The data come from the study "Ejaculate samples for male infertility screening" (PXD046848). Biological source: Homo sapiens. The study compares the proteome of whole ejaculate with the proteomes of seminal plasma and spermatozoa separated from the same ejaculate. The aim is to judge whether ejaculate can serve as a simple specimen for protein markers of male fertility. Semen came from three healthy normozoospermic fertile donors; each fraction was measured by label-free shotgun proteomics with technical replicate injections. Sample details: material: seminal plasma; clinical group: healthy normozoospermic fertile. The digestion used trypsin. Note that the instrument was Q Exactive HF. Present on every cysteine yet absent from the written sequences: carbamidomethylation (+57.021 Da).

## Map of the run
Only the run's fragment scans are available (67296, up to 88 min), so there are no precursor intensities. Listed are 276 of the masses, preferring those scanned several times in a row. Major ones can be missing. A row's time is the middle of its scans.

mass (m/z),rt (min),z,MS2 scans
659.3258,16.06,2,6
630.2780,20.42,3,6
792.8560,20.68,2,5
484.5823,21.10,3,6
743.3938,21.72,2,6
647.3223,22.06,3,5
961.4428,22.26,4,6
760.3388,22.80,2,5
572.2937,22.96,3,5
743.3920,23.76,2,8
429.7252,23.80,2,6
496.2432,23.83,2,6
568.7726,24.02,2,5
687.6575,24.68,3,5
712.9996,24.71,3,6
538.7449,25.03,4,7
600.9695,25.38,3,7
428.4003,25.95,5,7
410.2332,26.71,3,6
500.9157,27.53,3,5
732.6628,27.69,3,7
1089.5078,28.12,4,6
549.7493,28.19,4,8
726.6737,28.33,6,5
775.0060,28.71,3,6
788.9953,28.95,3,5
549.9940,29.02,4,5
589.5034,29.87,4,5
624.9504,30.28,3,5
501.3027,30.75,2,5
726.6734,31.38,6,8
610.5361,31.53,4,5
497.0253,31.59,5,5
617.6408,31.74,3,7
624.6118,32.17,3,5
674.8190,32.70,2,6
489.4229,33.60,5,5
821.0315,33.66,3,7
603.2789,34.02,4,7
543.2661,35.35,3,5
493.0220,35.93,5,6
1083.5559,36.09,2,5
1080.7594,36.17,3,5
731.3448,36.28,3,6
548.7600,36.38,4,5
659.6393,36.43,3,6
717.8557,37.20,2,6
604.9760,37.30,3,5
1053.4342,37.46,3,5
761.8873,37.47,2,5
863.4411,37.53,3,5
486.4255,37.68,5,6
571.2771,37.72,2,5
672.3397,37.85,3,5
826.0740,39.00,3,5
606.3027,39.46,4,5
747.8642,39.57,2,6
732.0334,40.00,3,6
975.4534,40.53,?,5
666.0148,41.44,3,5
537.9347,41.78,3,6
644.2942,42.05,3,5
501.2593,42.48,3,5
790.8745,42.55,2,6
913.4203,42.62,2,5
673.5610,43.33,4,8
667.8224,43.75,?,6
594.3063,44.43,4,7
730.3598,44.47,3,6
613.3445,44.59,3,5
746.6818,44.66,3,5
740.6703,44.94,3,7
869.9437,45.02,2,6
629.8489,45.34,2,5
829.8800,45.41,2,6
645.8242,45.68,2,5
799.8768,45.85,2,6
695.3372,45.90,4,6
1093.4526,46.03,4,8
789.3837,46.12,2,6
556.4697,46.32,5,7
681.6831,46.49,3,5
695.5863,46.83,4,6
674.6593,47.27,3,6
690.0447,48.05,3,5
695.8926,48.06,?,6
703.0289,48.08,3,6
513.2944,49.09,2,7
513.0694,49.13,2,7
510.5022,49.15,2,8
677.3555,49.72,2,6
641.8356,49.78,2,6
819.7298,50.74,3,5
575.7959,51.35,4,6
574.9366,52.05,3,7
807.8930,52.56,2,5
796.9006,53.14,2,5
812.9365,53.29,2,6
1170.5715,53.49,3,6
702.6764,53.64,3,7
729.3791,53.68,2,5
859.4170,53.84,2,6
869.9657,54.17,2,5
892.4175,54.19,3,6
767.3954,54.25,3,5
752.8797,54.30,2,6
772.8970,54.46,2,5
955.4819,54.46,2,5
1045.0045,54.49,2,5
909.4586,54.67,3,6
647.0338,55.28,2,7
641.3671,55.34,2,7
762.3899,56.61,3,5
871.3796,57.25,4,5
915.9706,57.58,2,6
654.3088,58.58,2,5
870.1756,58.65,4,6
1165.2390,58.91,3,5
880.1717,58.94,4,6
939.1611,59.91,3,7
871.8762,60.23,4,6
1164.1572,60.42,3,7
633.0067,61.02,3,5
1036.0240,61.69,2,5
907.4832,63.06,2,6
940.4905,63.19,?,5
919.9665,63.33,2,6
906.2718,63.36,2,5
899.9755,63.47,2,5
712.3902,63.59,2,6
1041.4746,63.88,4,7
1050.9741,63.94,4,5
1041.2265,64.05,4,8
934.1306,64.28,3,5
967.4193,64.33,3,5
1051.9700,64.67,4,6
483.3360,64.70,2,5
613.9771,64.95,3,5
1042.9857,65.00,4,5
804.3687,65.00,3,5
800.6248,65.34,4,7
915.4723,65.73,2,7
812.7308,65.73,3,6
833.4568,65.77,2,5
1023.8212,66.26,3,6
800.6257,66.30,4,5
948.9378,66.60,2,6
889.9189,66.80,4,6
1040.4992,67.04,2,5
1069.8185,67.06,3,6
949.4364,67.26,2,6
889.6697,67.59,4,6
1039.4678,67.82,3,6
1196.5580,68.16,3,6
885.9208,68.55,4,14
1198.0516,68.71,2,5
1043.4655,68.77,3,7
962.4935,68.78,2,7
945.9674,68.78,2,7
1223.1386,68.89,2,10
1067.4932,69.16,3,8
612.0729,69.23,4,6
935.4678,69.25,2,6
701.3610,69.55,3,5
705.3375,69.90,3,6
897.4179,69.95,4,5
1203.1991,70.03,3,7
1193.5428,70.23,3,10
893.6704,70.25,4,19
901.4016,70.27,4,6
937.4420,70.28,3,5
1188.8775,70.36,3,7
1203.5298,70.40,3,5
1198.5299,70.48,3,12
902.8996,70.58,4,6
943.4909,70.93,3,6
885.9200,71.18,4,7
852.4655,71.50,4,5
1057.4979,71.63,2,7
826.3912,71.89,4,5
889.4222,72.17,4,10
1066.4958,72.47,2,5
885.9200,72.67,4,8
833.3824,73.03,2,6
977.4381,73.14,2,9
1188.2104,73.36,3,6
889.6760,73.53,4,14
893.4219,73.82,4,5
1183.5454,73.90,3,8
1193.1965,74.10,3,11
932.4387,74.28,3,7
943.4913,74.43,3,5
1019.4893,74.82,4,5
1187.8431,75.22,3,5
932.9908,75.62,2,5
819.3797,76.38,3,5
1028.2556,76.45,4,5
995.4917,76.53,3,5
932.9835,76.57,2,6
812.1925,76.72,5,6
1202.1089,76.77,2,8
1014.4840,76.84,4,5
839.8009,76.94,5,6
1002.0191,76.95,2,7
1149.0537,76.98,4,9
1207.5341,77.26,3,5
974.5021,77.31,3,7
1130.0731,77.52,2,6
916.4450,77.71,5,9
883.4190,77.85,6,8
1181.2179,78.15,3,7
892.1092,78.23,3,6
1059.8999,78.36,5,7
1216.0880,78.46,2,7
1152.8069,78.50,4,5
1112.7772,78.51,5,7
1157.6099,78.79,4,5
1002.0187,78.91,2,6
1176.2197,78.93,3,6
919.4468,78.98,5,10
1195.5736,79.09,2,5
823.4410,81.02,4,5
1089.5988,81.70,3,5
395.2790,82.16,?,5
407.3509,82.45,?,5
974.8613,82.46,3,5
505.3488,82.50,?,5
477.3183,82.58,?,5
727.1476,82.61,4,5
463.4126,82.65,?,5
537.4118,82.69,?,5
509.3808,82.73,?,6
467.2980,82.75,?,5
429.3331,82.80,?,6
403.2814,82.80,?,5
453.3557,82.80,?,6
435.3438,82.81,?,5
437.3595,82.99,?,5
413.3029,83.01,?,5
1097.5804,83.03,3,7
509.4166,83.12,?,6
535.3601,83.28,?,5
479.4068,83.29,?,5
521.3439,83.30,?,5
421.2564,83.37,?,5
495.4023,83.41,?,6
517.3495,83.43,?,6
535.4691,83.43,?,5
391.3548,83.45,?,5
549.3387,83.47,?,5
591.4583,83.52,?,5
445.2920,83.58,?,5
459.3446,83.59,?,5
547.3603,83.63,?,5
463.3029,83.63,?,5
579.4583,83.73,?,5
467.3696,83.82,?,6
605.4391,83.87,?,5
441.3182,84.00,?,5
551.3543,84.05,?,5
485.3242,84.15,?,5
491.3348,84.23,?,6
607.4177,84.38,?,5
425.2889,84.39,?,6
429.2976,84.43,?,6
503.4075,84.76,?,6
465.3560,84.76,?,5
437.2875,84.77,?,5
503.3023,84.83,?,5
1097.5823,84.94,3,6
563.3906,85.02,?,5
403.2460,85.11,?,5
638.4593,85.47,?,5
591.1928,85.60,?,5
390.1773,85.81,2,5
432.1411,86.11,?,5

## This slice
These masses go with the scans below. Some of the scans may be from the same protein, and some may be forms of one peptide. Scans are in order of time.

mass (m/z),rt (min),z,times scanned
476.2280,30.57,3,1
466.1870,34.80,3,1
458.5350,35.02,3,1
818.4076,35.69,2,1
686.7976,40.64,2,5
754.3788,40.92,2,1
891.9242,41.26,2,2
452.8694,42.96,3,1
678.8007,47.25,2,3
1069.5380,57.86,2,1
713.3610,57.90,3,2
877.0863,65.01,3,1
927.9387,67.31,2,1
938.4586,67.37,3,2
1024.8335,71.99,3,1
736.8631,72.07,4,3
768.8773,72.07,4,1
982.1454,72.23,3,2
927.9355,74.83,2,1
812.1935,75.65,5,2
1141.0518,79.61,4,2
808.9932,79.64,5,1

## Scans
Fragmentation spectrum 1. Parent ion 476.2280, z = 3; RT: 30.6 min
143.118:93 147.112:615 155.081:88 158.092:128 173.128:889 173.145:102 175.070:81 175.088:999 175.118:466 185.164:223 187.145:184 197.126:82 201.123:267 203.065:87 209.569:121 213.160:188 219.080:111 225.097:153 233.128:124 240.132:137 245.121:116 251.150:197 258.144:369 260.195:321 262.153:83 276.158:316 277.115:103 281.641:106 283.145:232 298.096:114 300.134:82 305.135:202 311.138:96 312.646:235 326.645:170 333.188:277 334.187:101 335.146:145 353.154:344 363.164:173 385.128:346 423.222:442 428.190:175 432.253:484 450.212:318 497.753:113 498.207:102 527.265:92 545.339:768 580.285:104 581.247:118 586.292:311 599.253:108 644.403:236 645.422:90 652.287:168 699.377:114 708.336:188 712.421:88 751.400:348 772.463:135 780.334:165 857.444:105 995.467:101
What each peak is:
mz,ion
147.112,y1 +K
276.158,y2 +E
423.222,y3 +F
586.292,y4 +Y
699.377,y5 +L
385.128,b3 +SCH
498.207,b4 +L
599.253,b5 +T
300.134,b5 2+
258.144,y2-H2O
581.247,b5-H2O
Ranked matches: {"SCHLTELYFEK": "99%"}

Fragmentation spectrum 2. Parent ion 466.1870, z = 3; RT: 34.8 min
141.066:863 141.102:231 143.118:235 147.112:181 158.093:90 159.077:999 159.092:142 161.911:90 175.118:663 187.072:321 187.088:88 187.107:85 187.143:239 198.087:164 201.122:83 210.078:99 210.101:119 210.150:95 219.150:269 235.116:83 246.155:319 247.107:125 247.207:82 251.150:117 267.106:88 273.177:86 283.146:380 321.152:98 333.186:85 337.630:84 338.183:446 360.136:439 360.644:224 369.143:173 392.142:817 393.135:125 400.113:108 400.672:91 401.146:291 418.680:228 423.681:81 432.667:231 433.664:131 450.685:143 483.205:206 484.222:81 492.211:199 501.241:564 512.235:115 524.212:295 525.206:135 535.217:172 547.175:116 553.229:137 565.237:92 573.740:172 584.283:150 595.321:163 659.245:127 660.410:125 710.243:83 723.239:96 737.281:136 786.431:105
What each peak is:
mz,ion
175.118,y1 +R
338.183,y2 +Y
501.241,y3 +Y
401.146,y5 2+ +E[Cation:Al]M[Oxidation]
450.685,y6 2+ +V
524.212,y7 2+ +F
187.072,b2 +GE
158.093,y1-NH3
321.152,y2-NH3
484.222,y3-NH3
584.283,y4-CH4SO
737.281,y5-CH4SO
369.143,y5-CH4SO 2+
392.142,y5-H2O 2+
418.680,y6-CH4SO 2+
492.211,y7-CH4SO 2+
159.077,a2
400.113,int(VE[Cation:Al]M[Oxidation])
Ranked matches: {"GEYFVEM[Oxidation]YYR with an aluminium ion in place of three protons (+23.958 Da); the site is not settled": "90%"}

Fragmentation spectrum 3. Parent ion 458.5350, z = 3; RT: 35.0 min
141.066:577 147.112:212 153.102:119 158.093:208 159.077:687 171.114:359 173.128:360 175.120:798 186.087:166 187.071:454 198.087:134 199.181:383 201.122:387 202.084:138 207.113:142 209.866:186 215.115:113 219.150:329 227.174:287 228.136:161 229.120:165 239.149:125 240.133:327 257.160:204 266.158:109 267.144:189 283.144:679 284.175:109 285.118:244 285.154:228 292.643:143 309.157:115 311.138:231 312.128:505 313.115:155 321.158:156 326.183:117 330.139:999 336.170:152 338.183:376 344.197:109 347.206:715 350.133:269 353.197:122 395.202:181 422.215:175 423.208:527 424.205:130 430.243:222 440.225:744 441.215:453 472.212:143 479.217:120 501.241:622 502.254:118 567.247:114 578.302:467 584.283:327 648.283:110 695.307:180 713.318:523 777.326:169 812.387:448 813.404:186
What each peak is:
mz,ion
175.120,y1 +R
338.183,y2 +Y
501.241,y3 +Y
648.283,y4 +M[Oxidation]
777.326,y5 +E
187.071,b2 +GE
350.133,b3 +Y
158.093,y1-NH3
321.158,y2-NH3
584.283,y4-CH4SO
159.077,a2
Ranked matches: {"GEYFVEM[Oxidation]YYR picked at isotope +1": "99%"}

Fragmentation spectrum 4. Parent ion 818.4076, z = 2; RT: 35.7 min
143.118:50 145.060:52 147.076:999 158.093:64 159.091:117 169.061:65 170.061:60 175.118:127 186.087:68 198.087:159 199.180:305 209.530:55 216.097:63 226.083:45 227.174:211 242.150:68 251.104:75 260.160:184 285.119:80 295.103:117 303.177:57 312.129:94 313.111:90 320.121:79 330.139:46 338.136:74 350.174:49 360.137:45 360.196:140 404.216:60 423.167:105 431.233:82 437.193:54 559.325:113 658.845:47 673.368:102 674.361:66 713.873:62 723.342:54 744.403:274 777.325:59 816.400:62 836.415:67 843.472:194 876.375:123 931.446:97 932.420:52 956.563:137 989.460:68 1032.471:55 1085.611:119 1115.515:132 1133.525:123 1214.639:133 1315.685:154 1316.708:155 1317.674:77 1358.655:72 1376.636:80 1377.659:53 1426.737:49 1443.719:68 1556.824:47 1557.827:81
What each peak is:
mz,ion
147.076,y1 +Q
260.160,y2 +L
404.216,y4 +SG
1115.515,y11
227.174,b2 +LI
816.400,b7
931.446,b8 +D
1032.471,b9 +T
1133.525,b10 +T
1376.636,b13 +VSG
242.150,y2-H2O
1358.655,b13-H2O
199.180,a2
Ranked matches: {"LIMYSAHDTTVSGLQ": "99%"}

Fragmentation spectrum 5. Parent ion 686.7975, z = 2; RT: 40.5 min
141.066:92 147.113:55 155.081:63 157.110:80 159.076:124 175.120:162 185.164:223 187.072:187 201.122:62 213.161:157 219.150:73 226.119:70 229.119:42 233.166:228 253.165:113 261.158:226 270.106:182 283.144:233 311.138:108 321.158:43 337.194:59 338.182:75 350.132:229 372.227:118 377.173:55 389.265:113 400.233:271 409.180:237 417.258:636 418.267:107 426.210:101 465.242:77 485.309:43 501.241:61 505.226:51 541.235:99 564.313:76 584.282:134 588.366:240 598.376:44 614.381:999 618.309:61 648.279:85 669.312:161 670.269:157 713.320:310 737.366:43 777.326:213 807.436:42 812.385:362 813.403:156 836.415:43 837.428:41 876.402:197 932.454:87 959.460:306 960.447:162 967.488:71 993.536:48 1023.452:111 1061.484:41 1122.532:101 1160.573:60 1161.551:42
Relative to scan 2, this peptide measures about 23.96 Da lighter. Shared peaks include that scan's b2, y1, y2 and y3.
What each peak is:
mz,ion
175.120,y1 +R
338.182,y2 +Y
501.241,y3 +Y
648.279,y4 +M[Oxidation]
777.326,y5 +E
876.402,y6 +V
1023.452,y7 +F
187.072,b2 +GE
350.132,b3 +Y
321.158,y2-NH3
584.282,y4-CH4SO
713.320,y5-CH4SO
959.460,y7-CH4SO
159.076,a2
Ranked matches: {"GEYFVEM[Oxidation]YYR": "99%"}

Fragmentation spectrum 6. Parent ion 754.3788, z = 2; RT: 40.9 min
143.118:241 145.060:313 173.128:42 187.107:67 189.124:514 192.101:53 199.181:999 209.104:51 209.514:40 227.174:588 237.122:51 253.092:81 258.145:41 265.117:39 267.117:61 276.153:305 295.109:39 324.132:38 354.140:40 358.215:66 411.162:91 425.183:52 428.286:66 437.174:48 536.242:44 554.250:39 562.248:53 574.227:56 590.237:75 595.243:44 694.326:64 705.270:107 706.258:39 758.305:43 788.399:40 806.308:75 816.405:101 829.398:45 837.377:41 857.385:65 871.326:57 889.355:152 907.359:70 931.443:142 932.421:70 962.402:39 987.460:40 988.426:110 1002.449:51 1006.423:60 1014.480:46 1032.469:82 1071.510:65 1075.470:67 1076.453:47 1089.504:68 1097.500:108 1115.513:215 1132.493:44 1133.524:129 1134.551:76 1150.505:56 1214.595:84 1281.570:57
Against scan 4, this peptide measures about 128.06 Da lighter. Shared peaks include scan 4's b2, b7, b8, b9 and b10. Shifted by that mass: that scan's y4 to 276.153 (y3 here), y11 to 987.460 (y10 here).
What each peak is:
mz,ion
189.124,y2 +GL
276.153,y3 +S
829.398,y8
987.460,y10 +SA
1281.570,y12 +MY
227.174,b2 +LI
358.215,b3 +M
816.405,b7
931.443,b8 +D
1032.469,b9 +T
1133.524,b10 +T
258.145,y3-H2O
1014.480,b9-H2O
1115.513,b10-H2O
1214.595,b11-H2O
199.181,a2
145.060,int(SG)
187.107,int(VS)
209.104,int(AH)
253.092,int(HD)
267.117,int(MY-CO)
295.109,int(MY)
354.140,int(HDT)
411.162,int(SAHD)
Ranked matches: {"LIMYSAHDTTVSGL": "99%"}

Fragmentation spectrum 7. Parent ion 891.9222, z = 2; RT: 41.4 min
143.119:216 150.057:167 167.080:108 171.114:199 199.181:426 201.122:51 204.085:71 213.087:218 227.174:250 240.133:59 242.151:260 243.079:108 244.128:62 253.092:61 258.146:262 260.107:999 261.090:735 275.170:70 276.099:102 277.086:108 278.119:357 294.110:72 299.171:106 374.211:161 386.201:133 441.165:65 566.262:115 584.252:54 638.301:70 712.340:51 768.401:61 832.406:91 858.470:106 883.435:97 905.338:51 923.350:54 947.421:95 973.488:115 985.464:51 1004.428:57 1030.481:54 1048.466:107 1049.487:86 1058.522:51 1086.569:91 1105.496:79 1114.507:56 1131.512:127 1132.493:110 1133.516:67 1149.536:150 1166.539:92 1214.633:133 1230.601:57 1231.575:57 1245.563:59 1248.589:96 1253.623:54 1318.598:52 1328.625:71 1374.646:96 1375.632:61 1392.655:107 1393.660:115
What each peak is:
mz,ion
150.057,y1 +M
278.119,y2 +Q
227.174,b2 +LI
374.211,b3 +M[Oxidation]
832.406,b7
947.421,b8 +D
1048.466,b9 +T
1149.536,b10 +T
1248.589,b11 +V
1392.655,b13 +SG
260.107,y2-H2O
261.090,y2-NH3
768.401,b7-CH4SO
883.435,b8-CH4SO
1030.481,b9-H2O
1131.512,b10-H2O
566.262,b10-H2O 2+
1230.601,b11-H2O
1374.646,b13-H2O
199.181,a2
240.133,int(SGL-H2O)
244.128,int(VSG)
258.146,int(SGL)
299.171,int(GLQ)
386.201,int(SGLQ)
1393.660,b13 M+1
Ranked matches: {"LIM[Oxidation]YSAHDTTVSGLQM": "99%"}

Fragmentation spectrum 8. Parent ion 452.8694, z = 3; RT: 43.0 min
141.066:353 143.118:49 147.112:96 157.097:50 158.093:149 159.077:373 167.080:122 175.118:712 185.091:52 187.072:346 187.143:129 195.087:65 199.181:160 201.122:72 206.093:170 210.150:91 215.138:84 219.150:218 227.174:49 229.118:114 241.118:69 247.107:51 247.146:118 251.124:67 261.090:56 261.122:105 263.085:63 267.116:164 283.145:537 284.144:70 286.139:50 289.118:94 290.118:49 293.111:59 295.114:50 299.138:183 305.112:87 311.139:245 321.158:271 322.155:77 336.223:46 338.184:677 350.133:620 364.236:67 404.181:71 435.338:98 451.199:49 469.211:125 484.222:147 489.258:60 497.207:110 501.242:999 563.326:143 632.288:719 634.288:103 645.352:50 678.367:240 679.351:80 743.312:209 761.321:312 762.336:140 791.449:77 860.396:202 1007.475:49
Relative to scan 5, the neutral mass is about 15.99 Da lighter. Recurring here: scan 5's b2, b3, y1, y2 and y3. Moved by the same mass: scan 5's y4 to 632.288, y5 to 761.321, y6 to 860.396, y7 to 1007.475.
What each peak is:
mz,ion
175.118,y1 +R
338.184,y2 +Y
501.242,y3 +Y
251.124,y3 2+
632.288,y4 +M
761.321,y5 +E
860.396,y6 +V
1007.475,y7 +F
187.072,b2 +GE
350.133,b3 +Y
497.207,b4 +F
158.093,y1-NH3
321.158,y2-NH3
484.222,y3-NH3
743.312,y5-H2O
159.077,a2
201.122,int(VE-CO)
219.150,int(FV-CO)
229.118,int(VE)
247.146,int(FV)
261.090,int(EM)
283.145,int(YF-CO)
293.111,int(EY)
311.139,int(YF)
Ranked matches: {"GEYFVEMYYR": "99%"}

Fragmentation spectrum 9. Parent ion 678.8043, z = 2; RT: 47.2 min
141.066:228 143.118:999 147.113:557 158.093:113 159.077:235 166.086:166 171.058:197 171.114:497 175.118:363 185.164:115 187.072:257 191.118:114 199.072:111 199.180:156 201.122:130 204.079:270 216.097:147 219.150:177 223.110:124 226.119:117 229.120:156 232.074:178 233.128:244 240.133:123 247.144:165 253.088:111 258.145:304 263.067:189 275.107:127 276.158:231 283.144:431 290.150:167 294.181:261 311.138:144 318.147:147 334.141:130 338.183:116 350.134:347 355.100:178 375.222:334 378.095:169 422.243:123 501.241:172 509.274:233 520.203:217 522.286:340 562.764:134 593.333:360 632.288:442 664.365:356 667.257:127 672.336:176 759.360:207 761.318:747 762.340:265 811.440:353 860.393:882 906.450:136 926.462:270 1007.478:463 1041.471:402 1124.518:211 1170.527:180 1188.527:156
Same neutral mass as scan 8, in a different charge state, but 4 min later. The peaks in common include that scan's b3, y1, y2, y3, y4, y5, y6 and y7.
What each peak is:
mz,ion
175.118,y1 +R
338.183,y2 +Y
501.241,y3 +Y
632.288,y4 +M
761.318,y5 +E
860.393,y6 +V
1007.478,y7 +F
1170.527,y8 +Y
187.072,b2 +GE
350.134,b3 +Y
158.093,y1-NH3
159.077,a2
Ranked matches: {"GEYFVEMYYR": "90%"}

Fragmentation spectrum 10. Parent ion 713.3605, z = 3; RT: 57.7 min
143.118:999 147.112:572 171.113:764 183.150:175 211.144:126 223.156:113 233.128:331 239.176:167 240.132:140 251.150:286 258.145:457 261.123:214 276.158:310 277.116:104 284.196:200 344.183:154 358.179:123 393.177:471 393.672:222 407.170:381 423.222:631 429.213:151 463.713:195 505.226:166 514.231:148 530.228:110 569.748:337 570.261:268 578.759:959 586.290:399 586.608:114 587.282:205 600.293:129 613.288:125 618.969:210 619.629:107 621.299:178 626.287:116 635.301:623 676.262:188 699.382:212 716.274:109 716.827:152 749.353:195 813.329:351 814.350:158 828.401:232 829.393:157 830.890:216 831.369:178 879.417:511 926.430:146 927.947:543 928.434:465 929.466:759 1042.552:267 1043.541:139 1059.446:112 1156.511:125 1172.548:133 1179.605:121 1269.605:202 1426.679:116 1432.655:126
Against scan 1, this peptide measures about 711.40 Da heavier. The peaks in common include scan 1's y1, y2, y3, y4 and y5.
What each peak is:
mz,ion
147.112,y1 +K
276.158,y2 +E
423.222,y3 +F
586.290,y4 +Y
699.382,y5 +L
828.401,y6 +E
929.466,y7 +T
1042.552,y8 +L
1179.605,y9 +H
1426.679,y11 +SC
749.353,y12 2+ +A
830.890,y13 2+ +Y
879.417,y14 2+ +P
927.947,y15 2+ +P
618.969,y15 3+
171.113,b2 +GL
284.196,b3 +L
258.145,y2-H2O
143.118,a2
183.150,int(LP-CO)
211.144,int(LP)
223.156,int(HL-CO)
233.128,int(PY-CO)
251.150,int(HL)
261.123,int(PY)
344.183,int(LTE)
358.179,int(PPY)
429.213,int(PPYA)
Ranked matches: {"GLLPPYASCHLTELYFEK": "99%"}

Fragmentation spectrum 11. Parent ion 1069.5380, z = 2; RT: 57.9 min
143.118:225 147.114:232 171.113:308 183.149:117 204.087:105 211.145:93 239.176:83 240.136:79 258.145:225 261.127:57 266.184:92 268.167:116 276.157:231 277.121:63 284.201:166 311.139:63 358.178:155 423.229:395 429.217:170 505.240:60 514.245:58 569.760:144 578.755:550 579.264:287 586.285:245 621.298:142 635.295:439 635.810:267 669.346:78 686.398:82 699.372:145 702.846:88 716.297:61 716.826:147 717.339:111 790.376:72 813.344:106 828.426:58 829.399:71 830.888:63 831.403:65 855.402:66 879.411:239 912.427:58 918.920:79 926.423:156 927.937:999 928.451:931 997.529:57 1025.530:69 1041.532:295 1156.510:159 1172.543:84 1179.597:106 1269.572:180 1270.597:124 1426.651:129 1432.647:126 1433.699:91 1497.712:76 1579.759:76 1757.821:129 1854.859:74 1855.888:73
Same neutral mass as scan 10, in a different charge state and at about the same time. Shared peaks include that scan's y3, y4, y5, y9, y11, y13 2+, y14 2+ and y15 2+.
What each peak is:
mz,ion
147.114,y1 +K
276.157,y2 +E
423.229,y3 +F
586.285,y4 +Y
699.372,y5 +L
828.426,y6 +E
1179.597,y9 +HLT
1426.651,y11 +SC
1497.712,y12 +A
830.888,y13 2+ +Y
1757.821,y14 +P
879.411,y14 2+
1854.859,y15 +P
927.937,y15 2+
171.113,b2 +GL
284.201,b3 +L
258.145,y2-H2O
912.427,y7-NH3
1025.530,y8-NH3
918.920,y15-H2O 2+
266.184,b3-H2O
143.118,a2
183.149,int(LP-CO)
211.145,int(LP)
311.139,int(YF)
358.178,int(PPY)
429.217,int(PPYA)
Ranked matches: {"GLLPPYASCHLTELYFEK": "99%"}

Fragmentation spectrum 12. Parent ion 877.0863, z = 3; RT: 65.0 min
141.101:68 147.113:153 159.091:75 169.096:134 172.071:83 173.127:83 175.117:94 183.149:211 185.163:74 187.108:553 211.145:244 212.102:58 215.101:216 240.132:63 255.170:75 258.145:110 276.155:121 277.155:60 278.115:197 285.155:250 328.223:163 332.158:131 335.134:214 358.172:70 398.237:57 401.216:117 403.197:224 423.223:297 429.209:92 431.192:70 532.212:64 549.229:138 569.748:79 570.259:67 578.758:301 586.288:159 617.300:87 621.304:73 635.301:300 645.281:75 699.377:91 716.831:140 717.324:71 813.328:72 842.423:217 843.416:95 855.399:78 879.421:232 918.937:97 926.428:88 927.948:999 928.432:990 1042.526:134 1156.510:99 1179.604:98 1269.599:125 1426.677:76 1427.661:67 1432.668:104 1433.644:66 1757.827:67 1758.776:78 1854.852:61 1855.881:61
Against scan 11, the neutral mass is about 491.18 Da heavier. Shared peaks include scan 11's y4, y5, y9, y11, y14, y14 2+, y15 and y15 2+.
What each peak is:
mz,ion
147.113,y1 +K
276.155,y2 +E
423.223,y3 +F
586.288,y4 +Y
699.377,y5 +L
1042.526,y8 +LTE
1179.604,y9 +H
1426.677,y11 +SC
1757.827,y14 +PYA
879.421,y14 2+
1854.852,y15 +P
927.948,y15 2+
215.101,b2 +DV
549.229,b5 +YNG
258.145,y2-H2O
918.937,y15-H2O 2+
532.212,b5-NH3
645.281,b6-NH3
1432.668,b13-H2O
1433.644,b13-NH3
187.108,a2
285.155,int(NGL)
332.158,int(PYA)
335.134,int(YNG)
398.237,int(NGLL)
Ranked matches: {"DVYNGLLPPYASCHLTELYFEK": "99%"}

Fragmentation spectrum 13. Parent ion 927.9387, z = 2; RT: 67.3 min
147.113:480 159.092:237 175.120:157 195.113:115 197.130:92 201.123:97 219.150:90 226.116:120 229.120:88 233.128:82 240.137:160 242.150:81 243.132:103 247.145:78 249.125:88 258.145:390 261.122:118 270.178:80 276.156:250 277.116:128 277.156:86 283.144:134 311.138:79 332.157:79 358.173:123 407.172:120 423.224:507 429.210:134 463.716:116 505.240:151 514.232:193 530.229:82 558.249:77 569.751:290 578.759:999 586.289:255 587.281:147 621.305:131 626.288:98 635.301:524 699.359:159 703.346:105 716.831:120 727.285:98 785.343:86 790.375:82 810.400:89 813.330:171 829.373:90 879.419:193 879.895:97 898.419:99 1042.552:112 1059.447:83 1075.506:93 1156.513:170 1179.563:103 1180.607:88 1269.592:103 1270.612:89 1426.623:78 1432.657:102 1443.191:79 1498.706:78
Against scan 10, this peptide measures about 283.20 Da lighter. Shared peaks include that scan's y1, y2, y3, y4, y8 and y14 2+.
What each peak is:
mz,ion
147.113,y1 +K
276.156,y2 +E
423.224,y3 +F
586.289,y4 +Y
1042.552,y8
879.419,y14 2+
195.113,b2 +PP
358.173,b3 +Y
429.210,b4 +A
813.330,b7 +SCH
407.172,b7 2+
463.716,b8 2+ +L
514.232,b9 2+ +T
1156.513,b10 +E
578.759,b10 2+
1269.592,b11 +L
635.301,b11 2+
1432.657,b12 +Y
716.831,b12 2+
790.375,b13 2+ +F
258.145,y2-H2O
810.400,y6-H2O
505.240,b9-H2O 2+
569.751,b10-H2O 2+
626.288,b11-H2O 2+
785.343,a7
233.128,int(PY-CO)
243.132,int(EL)
249.125,int(FE-CO)
261.122,int(PY)
277.116,int(FE)
277.156,int(LY)
283.144,int(YF-CO)
311.138,int(YF)
Ranked matches: {"PPYASCHLTELYFEK": "99%"}

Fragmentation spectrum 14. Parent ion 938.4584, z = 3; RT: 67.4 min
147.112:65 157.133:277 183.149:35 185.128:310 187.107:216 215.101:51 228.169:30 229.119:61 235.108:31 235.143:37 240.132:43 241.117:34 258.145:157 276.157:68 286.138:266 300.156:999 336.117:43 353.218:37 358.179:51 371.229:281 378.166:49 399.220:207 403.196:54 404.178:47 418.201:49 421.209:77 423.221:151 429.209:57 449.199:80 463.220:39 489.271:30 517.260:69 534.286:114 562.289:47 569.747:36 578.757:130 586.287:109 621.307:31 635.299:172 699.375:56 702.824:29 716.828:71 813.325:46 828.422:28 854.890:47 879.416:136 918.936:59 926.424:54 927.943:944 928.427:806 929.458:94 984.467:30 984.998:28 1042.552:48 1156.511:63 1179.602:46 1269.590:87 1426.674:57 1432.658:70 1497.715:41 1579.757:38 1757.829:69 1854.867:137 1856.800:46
Compared with scan 12, this peptide measures about 184.12 Da heavier. The peaks in common include scan 12's y4, y5, y9, y11, y14, y14 2+, y15 and y15 2+. Shifted by that mass: scan 12's b2 to 399.220 (b4 here).
What each peak is:
mz,ion
147.112,y1 +K
276.157,y2 +E
423.221,y3 +F
586.287,y4 +Y
699.375,y5 +L
828.422,y6 +E
929.458,y7 +T
1042.552,y8 +L
1179.602,y9 +H
1426.674,y11 +SC
1497.715,y12 +A
1757.829,y14 +PY
879.416,y14 2+
1854.867,y15 +P
927.943,y15 2+
984.467,y16 2+ +L
185.128,b2 +AL
300.156,b3 +D
399.220,b4 +V
562.289,b5 +Y
258.145,y2-H2O
918.936,y15-H2O 2+
984.998,b18-NH3 2+
157.133,a2
371.229,a4
187.107,int(DV-CO)
215.101,int(DV)
229.119,int(LD)
235.108,int(YA)
358.179,int(PPY)
378.166,int(DVY)
Ranked matches: {"ALDVYNGLLPPYASCHLTELYFEK": "90%"}

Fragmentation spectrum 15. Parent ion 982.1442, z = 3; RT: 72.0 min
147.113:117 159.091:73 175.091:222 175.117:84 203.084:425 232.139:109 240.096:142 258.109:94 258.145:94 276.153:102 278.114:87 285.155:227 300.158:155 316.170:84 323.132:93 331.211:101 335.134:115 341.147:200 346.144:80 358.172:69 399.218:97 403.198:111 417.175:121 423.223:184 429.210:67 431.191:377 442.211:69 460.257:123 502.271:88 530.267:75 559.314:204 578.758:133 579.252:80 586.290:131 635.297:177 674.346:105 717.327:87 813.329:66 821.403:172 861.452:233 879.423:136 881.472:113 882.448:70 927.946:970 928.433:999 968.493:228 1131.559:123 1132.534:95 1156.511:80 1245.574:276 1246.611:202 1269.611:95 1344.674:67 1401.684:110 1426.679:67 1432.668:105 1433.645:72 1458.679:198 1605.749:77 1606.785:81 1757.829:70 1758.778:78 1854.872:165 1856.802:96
Against scan 14, the neutral mass is about 131.06 Da heavier. Shared peaks include that scan's y2, y3, y4, y11, y14, y14 2+, y15 and y15 2+. Moved by the same mass: that scan's b4 to 530.267 (b5 here).
What each peak is:
mz,ion
147.113,y1 +K
276.153,y2 +E
423.223,y3 +F
586.290,y4 +Y
1426.679,y11
1757.829,y14 +PYA
879.423,y14 2+
1854.872,y15 +P
927.946,y15 2+
203.084,b2 +MA
316.170,b3 +L
431.191,b4 +D
530.267,b5 +V
258.145,y2-H2O
175.091,a2
502.271,a5
285.155,int(NGL)
300.158,int(ALD)
335.134,int(YNG)
Ranked matches: {"MALDVYNGLLPPYASCHLTELYFEK": "90%"}

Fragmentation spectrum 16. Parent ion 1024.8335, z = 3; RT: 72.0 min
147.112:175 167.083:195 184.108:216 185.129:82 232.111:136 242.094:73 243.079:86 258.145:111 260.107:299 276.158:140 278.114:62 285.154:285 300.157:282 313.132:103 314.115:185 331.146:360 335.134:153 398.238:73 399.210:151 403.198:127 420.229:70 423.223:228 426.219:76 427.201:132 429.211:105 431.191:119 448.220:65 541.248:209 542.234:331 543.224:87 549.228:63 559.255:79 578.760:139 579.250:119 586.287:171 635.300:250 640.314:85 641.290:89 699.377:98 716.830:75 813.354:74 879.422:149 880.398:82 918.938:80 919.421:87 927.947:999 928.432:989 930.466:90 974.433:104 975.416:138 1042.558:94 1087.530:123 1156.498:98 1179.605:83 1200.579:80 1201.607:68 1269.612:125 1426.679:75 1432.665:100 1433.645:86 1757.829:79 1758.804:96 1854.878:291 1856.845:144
Relative to scan 15, this peptide measures about 128.07 Da heavier. The peaks in common include that scan's y2, y3, y4, y11, y14, y14 2+, y15 and y15 2+. Shifted by that mass: scan 15's b2 to 331.146 (b3 here), b4 to 559.255 (b5 here).
What each peak is:
mz,ion
147.112,y1 +K
276.158,y2 +E
423.223,y3 +F
586.287,y4 +Y
699.377,y5 +L
1042.558,y8 +LTE
1179.605,y9 +H
1426.679,y11 +SC
1757.829,y14 +PYA
879.422,y14 2+
1854.878,y15 +P
927.947,y15 2+
260.107,b2 +QM
331.146,b3 +A
559.255,b5 +LD
258.145,y2-H2O
918.938,y15-H2O 2+
919.421,y15-NH3 2+
242.094,b2-H2O
243.079,b2-NH3
313.132,b3-H2O
314.115,b3-NH3
426.219,b4-H2O
427.201,b4-NH3
541.248,b5-H2O
542.234,b5-NH3
640.314,b6-H2O
641.290,b6-NH3
974.433,b9-H2O
975.416,b9-NH3
1087.530,b10-H2O
1201.607,b11-NH3
232.111,a2
185.129,int(AL)
278.114,int(YN)
285.154,int(NGL)
300.157,int(ALD)
335.134,int(YNG)
448.220,int(YNGL)
Ranked matches: {"QMALDVYNGLLPPYASCHLTELYFEK": "99%"}

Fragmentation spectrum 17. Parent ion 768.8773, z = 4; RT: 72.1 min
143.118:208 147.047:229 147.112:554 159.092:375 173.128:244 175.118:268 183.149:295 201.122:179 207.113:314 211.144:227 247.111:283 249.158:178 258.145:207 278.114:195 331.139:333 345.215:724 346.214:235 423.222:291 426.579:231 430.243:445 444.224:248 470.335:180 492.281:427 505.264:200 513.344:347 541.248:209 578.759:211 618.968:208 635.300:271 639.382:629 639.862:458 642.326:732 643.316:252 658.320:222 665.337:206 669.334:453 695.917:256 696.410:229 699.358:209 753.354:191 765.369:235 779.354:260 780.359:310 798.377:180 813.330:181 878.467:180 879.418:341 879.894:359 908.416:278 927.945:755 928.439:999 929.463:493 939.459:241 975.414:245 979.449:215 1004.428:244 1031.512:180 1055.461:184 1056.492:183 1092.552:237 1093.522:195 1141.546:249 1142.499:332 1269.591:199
The same neutral mass as scan 16, in a different charge state and at about the same time. Shared peaks include scan 16's b3, y1, y3, y14 2+ and y15 2+.
What each peak is:
mz,ion
147.112,y1 +K
423.222,y3 +FE
699.358,y5 +LY
929.463,y7 +TE
879.418,y14 2+
927.945,y15 2+ +P
618.968,y15 3+
331.139,b3 +QMA
444.224,b4 +L
658.320,b6 +DV
258.145,y2-H2O
541.248,b5-H2O
975.414,b9-NH3
928.439,y15 2+ M+1
Ranked matches: {"QMALDVYNGLLPPYASCHLTELYFEK": "90%"}

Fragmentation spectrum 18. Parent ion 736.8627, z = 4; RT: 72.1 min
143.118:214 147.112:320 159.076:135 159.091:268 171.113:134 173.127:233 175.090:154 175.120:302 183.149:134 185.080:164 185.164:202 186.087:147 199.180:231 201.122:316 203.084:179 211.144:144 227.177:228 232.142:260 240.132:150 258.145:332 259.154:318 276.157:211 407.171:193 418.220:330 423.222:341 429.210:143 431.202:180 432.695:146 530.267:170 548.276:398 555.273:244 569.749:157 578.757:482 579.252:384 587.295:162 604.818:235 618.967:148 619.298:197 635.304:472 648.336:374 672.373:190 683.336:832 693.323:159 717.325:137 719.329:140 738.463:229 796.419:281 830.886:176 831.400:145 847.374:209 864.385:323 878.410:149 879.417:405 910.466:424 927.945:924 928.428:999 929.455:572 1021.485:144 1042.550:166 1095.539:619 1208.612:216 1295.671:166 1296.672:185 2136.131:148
Same neutral mass as scan 15, at another charge and at about the same time. The peaks in common include that scan's b2, b4, b5, y1, y2, y3, y14 2+ and y15 2+.
What each peak is:
mz,ion
147.112,y1 +K
276.157,y2 +E
423.222,y3 +F
929.455,y7
1042.550,y8 +L
830.886,y13 2+
879.417,y14 2+ +P
927.945,y15 2+ +P
618.967,y15 3+
203.084,b2 +MA
431.202,b4 +LD
530.267,b5 +V
693.323,b6 +Y
864.385,b8 +NG
258.145,y2-H2O
847.374,b8-NH3
175.090,a2
619.298,y15 3+ M+1
Ranked matches: {"MALDVYNGLLPPYASCHLTELYFEK": "99%"}

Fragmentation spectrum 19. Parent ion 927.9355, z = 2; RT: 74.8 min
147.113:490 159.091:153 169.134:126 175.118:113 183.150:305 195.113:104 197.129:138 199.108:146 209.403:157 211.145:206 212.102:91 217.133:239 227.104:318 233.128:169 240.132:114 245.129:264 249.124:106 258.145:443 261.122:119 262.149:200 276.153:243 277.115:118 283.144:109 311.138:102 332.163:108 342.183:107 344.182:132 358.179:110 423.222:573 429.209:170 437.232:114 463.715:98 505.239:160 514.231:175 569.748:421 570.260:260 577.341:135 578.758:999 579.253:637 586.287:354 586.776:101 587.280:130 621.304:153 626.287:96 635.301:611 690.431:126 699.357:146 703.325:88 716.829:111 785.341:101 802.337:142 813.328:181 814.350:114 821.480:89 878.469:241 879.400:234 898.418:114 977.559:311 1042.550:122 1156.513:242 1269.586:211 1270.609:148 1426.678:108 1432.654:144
The same precursor as scan 13, but 8 min later. Shared peaks include that scan's b12, b12 2+, y1, y2, y3, y4, y8 and y14 2+.
What each peak is:
mz,ion
147.113,y1 +K
276.153,y2 +E
423.222,y3 +F
586.287,y4 +Y
699.357,y5 +L
1042.550,y8 +LTE
1426.678,y11 +SCH
879.400,y14 2+ +PYA
195.113,b2 +PP
358.179,b3 +Y
429.209,b4 +A
813.328,b7 +SCH
463.715,b8 2+ +L
514.231,b9 2+ +T
1156.513,b10 +E
578.758,b10 2+
1269.586,b11 +L
635.301,b11 2+
1432.654,b12 +Y
716.829,b12 2+
258.145,y2-H2O
505.239,b9-H2O 2+
569.748,b10-H2O 2+
626.287,b11-H2O 2+
785.341,a7
233.128,int(PY-CO)
249.124,int(FE-CO)
261.122,int(PY)
277.115,int(FE)
283.144,int(YF-CO)
311.138,int(YF)
344.182,int(LTE)
Ranked matches: {"PPYASCHLTELYFEK": "99%"}

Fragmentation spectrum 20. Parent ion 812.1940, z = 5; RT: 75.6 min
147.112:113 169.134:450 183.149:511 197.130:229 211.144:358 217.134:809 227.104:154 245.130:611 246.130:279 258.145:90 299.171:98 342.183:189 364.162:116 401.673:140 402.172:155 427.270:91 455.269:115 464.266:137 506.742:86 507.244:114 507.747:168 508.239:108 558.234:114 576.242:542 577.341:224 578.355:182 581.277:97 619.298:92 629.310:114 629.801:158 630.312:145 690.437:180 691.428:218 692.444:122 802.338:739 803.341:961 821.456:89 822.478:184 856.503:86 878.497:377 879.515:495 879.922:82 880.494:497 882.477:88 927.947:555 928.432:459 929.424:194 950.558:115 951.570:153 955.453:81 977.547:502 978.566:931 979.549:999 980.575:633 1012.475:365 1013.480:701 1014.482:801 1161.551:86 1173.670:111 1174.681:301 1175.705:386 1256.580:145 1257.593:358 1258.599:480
What each peak is: nothing assigned
Ranked matches: unknown

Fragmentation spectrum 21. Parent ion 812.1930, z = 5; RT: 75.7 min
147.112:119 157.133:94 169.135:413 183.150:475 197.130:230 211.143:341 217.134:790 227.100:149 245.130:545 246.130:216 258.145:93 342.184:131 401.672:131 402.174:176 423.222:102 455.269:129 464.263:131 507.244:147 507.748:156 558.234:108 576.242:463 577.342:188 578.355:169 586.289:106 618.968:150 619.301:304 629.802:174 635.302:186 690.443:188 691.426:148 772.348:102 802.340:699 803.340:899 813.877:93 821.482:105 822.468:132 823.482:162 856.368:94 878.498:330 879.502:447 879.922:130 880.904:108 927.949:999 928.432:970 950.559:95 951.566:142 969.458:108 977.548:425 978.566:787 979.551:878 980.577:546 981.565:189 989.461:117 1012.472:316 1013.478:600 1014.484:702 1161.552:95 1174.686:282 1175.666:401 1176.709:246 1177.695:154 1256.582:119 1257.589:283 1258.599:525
What each peak is: nothing assigned
Ranked matches: no peptide assigned

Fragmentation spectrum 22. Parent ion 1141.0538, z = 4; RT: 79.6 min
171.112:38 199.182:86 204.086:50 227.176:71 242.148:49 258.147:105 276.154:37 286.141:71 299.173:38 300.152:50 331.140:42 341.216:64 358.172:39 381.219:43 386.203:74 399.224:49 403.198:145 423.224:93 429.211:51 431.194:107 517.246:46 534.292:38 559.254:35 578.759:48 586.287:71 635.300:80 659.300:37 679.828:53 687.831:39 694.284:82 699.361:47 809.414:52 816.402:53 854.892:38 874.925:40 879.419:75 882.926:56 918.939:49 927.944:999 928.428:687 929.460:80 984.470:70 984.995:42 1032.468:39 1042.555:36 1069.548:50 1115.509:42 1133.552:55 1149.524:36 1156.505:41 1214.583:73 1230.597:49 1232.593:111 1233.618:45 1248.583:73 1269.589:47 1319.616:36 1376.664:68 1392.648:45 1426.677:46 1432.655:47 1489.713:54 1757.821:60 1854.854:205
Relative to scan 17, this peptide measures about 1488.71 Da heavier. The peaks in common include scan 17's y3, y5, y7, y14 2+ and y15 2+.
What each peak is:
mz,ion
276.154,y2 +EK
423.224,y3 +F
586.287,y4 +Y
699.361,y5 +L
929.460,y7 +TE
1042.555,y8 +L
1426.677,y11 +SCH
1757.821,y14 +PYA
879.419,y14 2+
1854.854,y15 +P
927.944,y15 2+
984.470,y16 2+ +L
1069.548,y18 2+ +GL
227.176,b2 +LI
816.402,b7
1032.468,b9 +DT
1133.552,b10 +T
1232.593,b11 +V
1319.616,b12 +S
1376.664,b13 +G
1489.713,b14 +L
809.414,b15 2+ +Q
874.925,b16 2+ +M
258.147,y2-H2O
918.939,y15-H2O 2+
1115.509,b10-H2O
1214.583,b11-H2O
679.828,b13-H2O 2+
199.182,a2
171.112,int(GL)
242.148,int(LQ)
299.173,int(GLQ)
386.203,int(SGLQ)
399.224,int(ALDV)
429.211,int(PPYA)
431.194,int(MALD)
Ranked matches: {"LIMYSAHDTTVSGLQMALDVYNGLLPPYASCHLTELYFEK": "99%"}

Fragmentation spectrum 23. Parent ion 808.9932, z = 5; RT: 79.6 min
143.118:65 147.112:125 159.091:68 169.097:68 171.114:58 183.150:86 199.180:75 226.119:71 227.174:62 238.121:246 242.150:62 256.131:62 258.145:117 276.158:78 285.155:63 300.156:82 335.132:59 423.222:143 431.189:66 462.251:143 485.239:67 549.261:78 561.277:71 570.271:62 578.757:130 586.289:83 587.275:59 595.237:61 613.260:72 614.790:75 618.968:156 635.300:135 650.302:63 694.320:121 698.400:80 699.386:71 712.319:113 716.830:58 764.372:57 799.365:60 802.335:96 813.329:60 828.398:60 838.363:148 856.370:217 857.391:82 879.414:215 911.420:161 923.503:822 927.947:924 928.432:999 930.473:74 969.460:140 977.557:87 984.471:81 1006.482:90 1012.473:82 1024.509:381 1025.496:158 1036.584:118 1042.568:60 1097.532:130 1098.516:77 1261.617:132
Relative to scan 22, this peptide measures about 520.26 Da lighter. The peaks in common include that scan's y2, y3, y4, y14 2+, y15 2+ and y16 2+. Moved by the same mass, divided by the ion's charge: scan 22's b12 to 799.365 (b8 here), b14 to 969.460 (b10 here), b16 2+ to 614.790 (b12 2+ here).
What each peak is:
mz,ion
147.112,y1 +K
276.158,y2 +E
423.222,y3 +F
586.289,y4 +Y
828.398,y6 +EL
879.414,y14 2+
927.947,y15 2+ +P
618.968,y15 3+
984.471,y16 2+ +L
613.260,b6
712.319,b7 +V
799.365,b8 +S
856.370,b9 +G
969.460,b10 +L
485.239,b10 2+
1097.532,b11 +Q
549.261,b11 2+
614.790,b12 2+ +M
650.302,b13 2+ +A
764.372,b15 2+ +LD
258.145,y2-H2O
595.237,b6-H2O
694.320,b7-H2O
838.363,b9-H2O
285.155,int(NGL)
300.156,int(ALD)
Ranked matches: {"SAHDTTVSGLQMALDVYNGLLPPYASCHLTELYFEK": "90%"}

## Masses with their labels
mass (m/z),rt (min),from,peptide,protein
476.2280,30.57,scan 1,SCHLTELYFEK,ACP3
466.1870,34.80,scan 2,GEYFVEM[Oxidation]YYR with an aluminium ion in place of three protons (+23.958 Da) (unlocalised),ACP3
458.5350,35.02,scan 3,GEYFVEM[Oxidation]YYR picked at isotope +1,ACP3
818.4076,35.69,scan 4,LIMYSAHDTTVSGLQ,ACP3
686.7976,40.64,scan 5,GEYFVEM[Oxidation]YYR,ACP3
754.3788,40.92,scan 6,LIMYSAHDTTVSGL,ACP3
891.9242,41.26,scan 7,LIM[Oxidation]YSAHDTTVSGLQM,ACP3
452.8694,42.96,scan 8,GEYFVEMYYR,ACP3
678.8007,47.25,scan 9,GEYFVEMYYR,ACP3
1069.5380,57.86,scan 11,GLLPPYASCHLTELYFEK,ACP3
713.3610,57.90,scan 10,GLLPPYASCHLTELYFEK,ACP3
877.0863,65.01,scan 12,DVYNGLLPPYASCHLTELYFEK,ACP3
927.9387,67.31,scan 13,PPYASCHLTELYFEK,ACP3
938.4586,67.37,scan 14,ALDVYNGLLPPYASCHLTELYFEK,ACP3
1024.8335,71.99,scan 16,QMALDVYNGLLPPYASCHLTELYFEK,ACP3
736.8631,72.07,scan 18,MALDVYNGLLPPYASCHLTELYFEK,ACP3
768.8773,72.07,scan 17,QMALDVYNGLLPPYASCHLTELYFEK,ACP3
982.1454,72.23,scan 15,MALDVYNGLLPPYASCHLTELYFEK,ACP3
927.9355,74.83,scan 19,PPYASCHLTELYFEK,ACP3
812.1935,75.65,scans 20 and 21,unlabelled,-
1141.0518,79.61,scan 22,LIMYSAHDTTVSGLQMALDVYNGLLPPYASCHLTELYFEK,ACP3
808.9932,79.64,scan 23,SAHDTTVSGLQMALDVYNGLLPPYASCHLTELYFEK,ACP3

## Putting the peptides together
- Scans 1, 2, 3, 4, 5, 6, 7, 8, 9, 10, 11, 12, 13, 14, 15, 16, 17, 18, 19, 22 and 23: 13 peptides of Prostatic acid phosphatase (ACP3, P15309). These scans cover residues 283-332 of its 386 residues.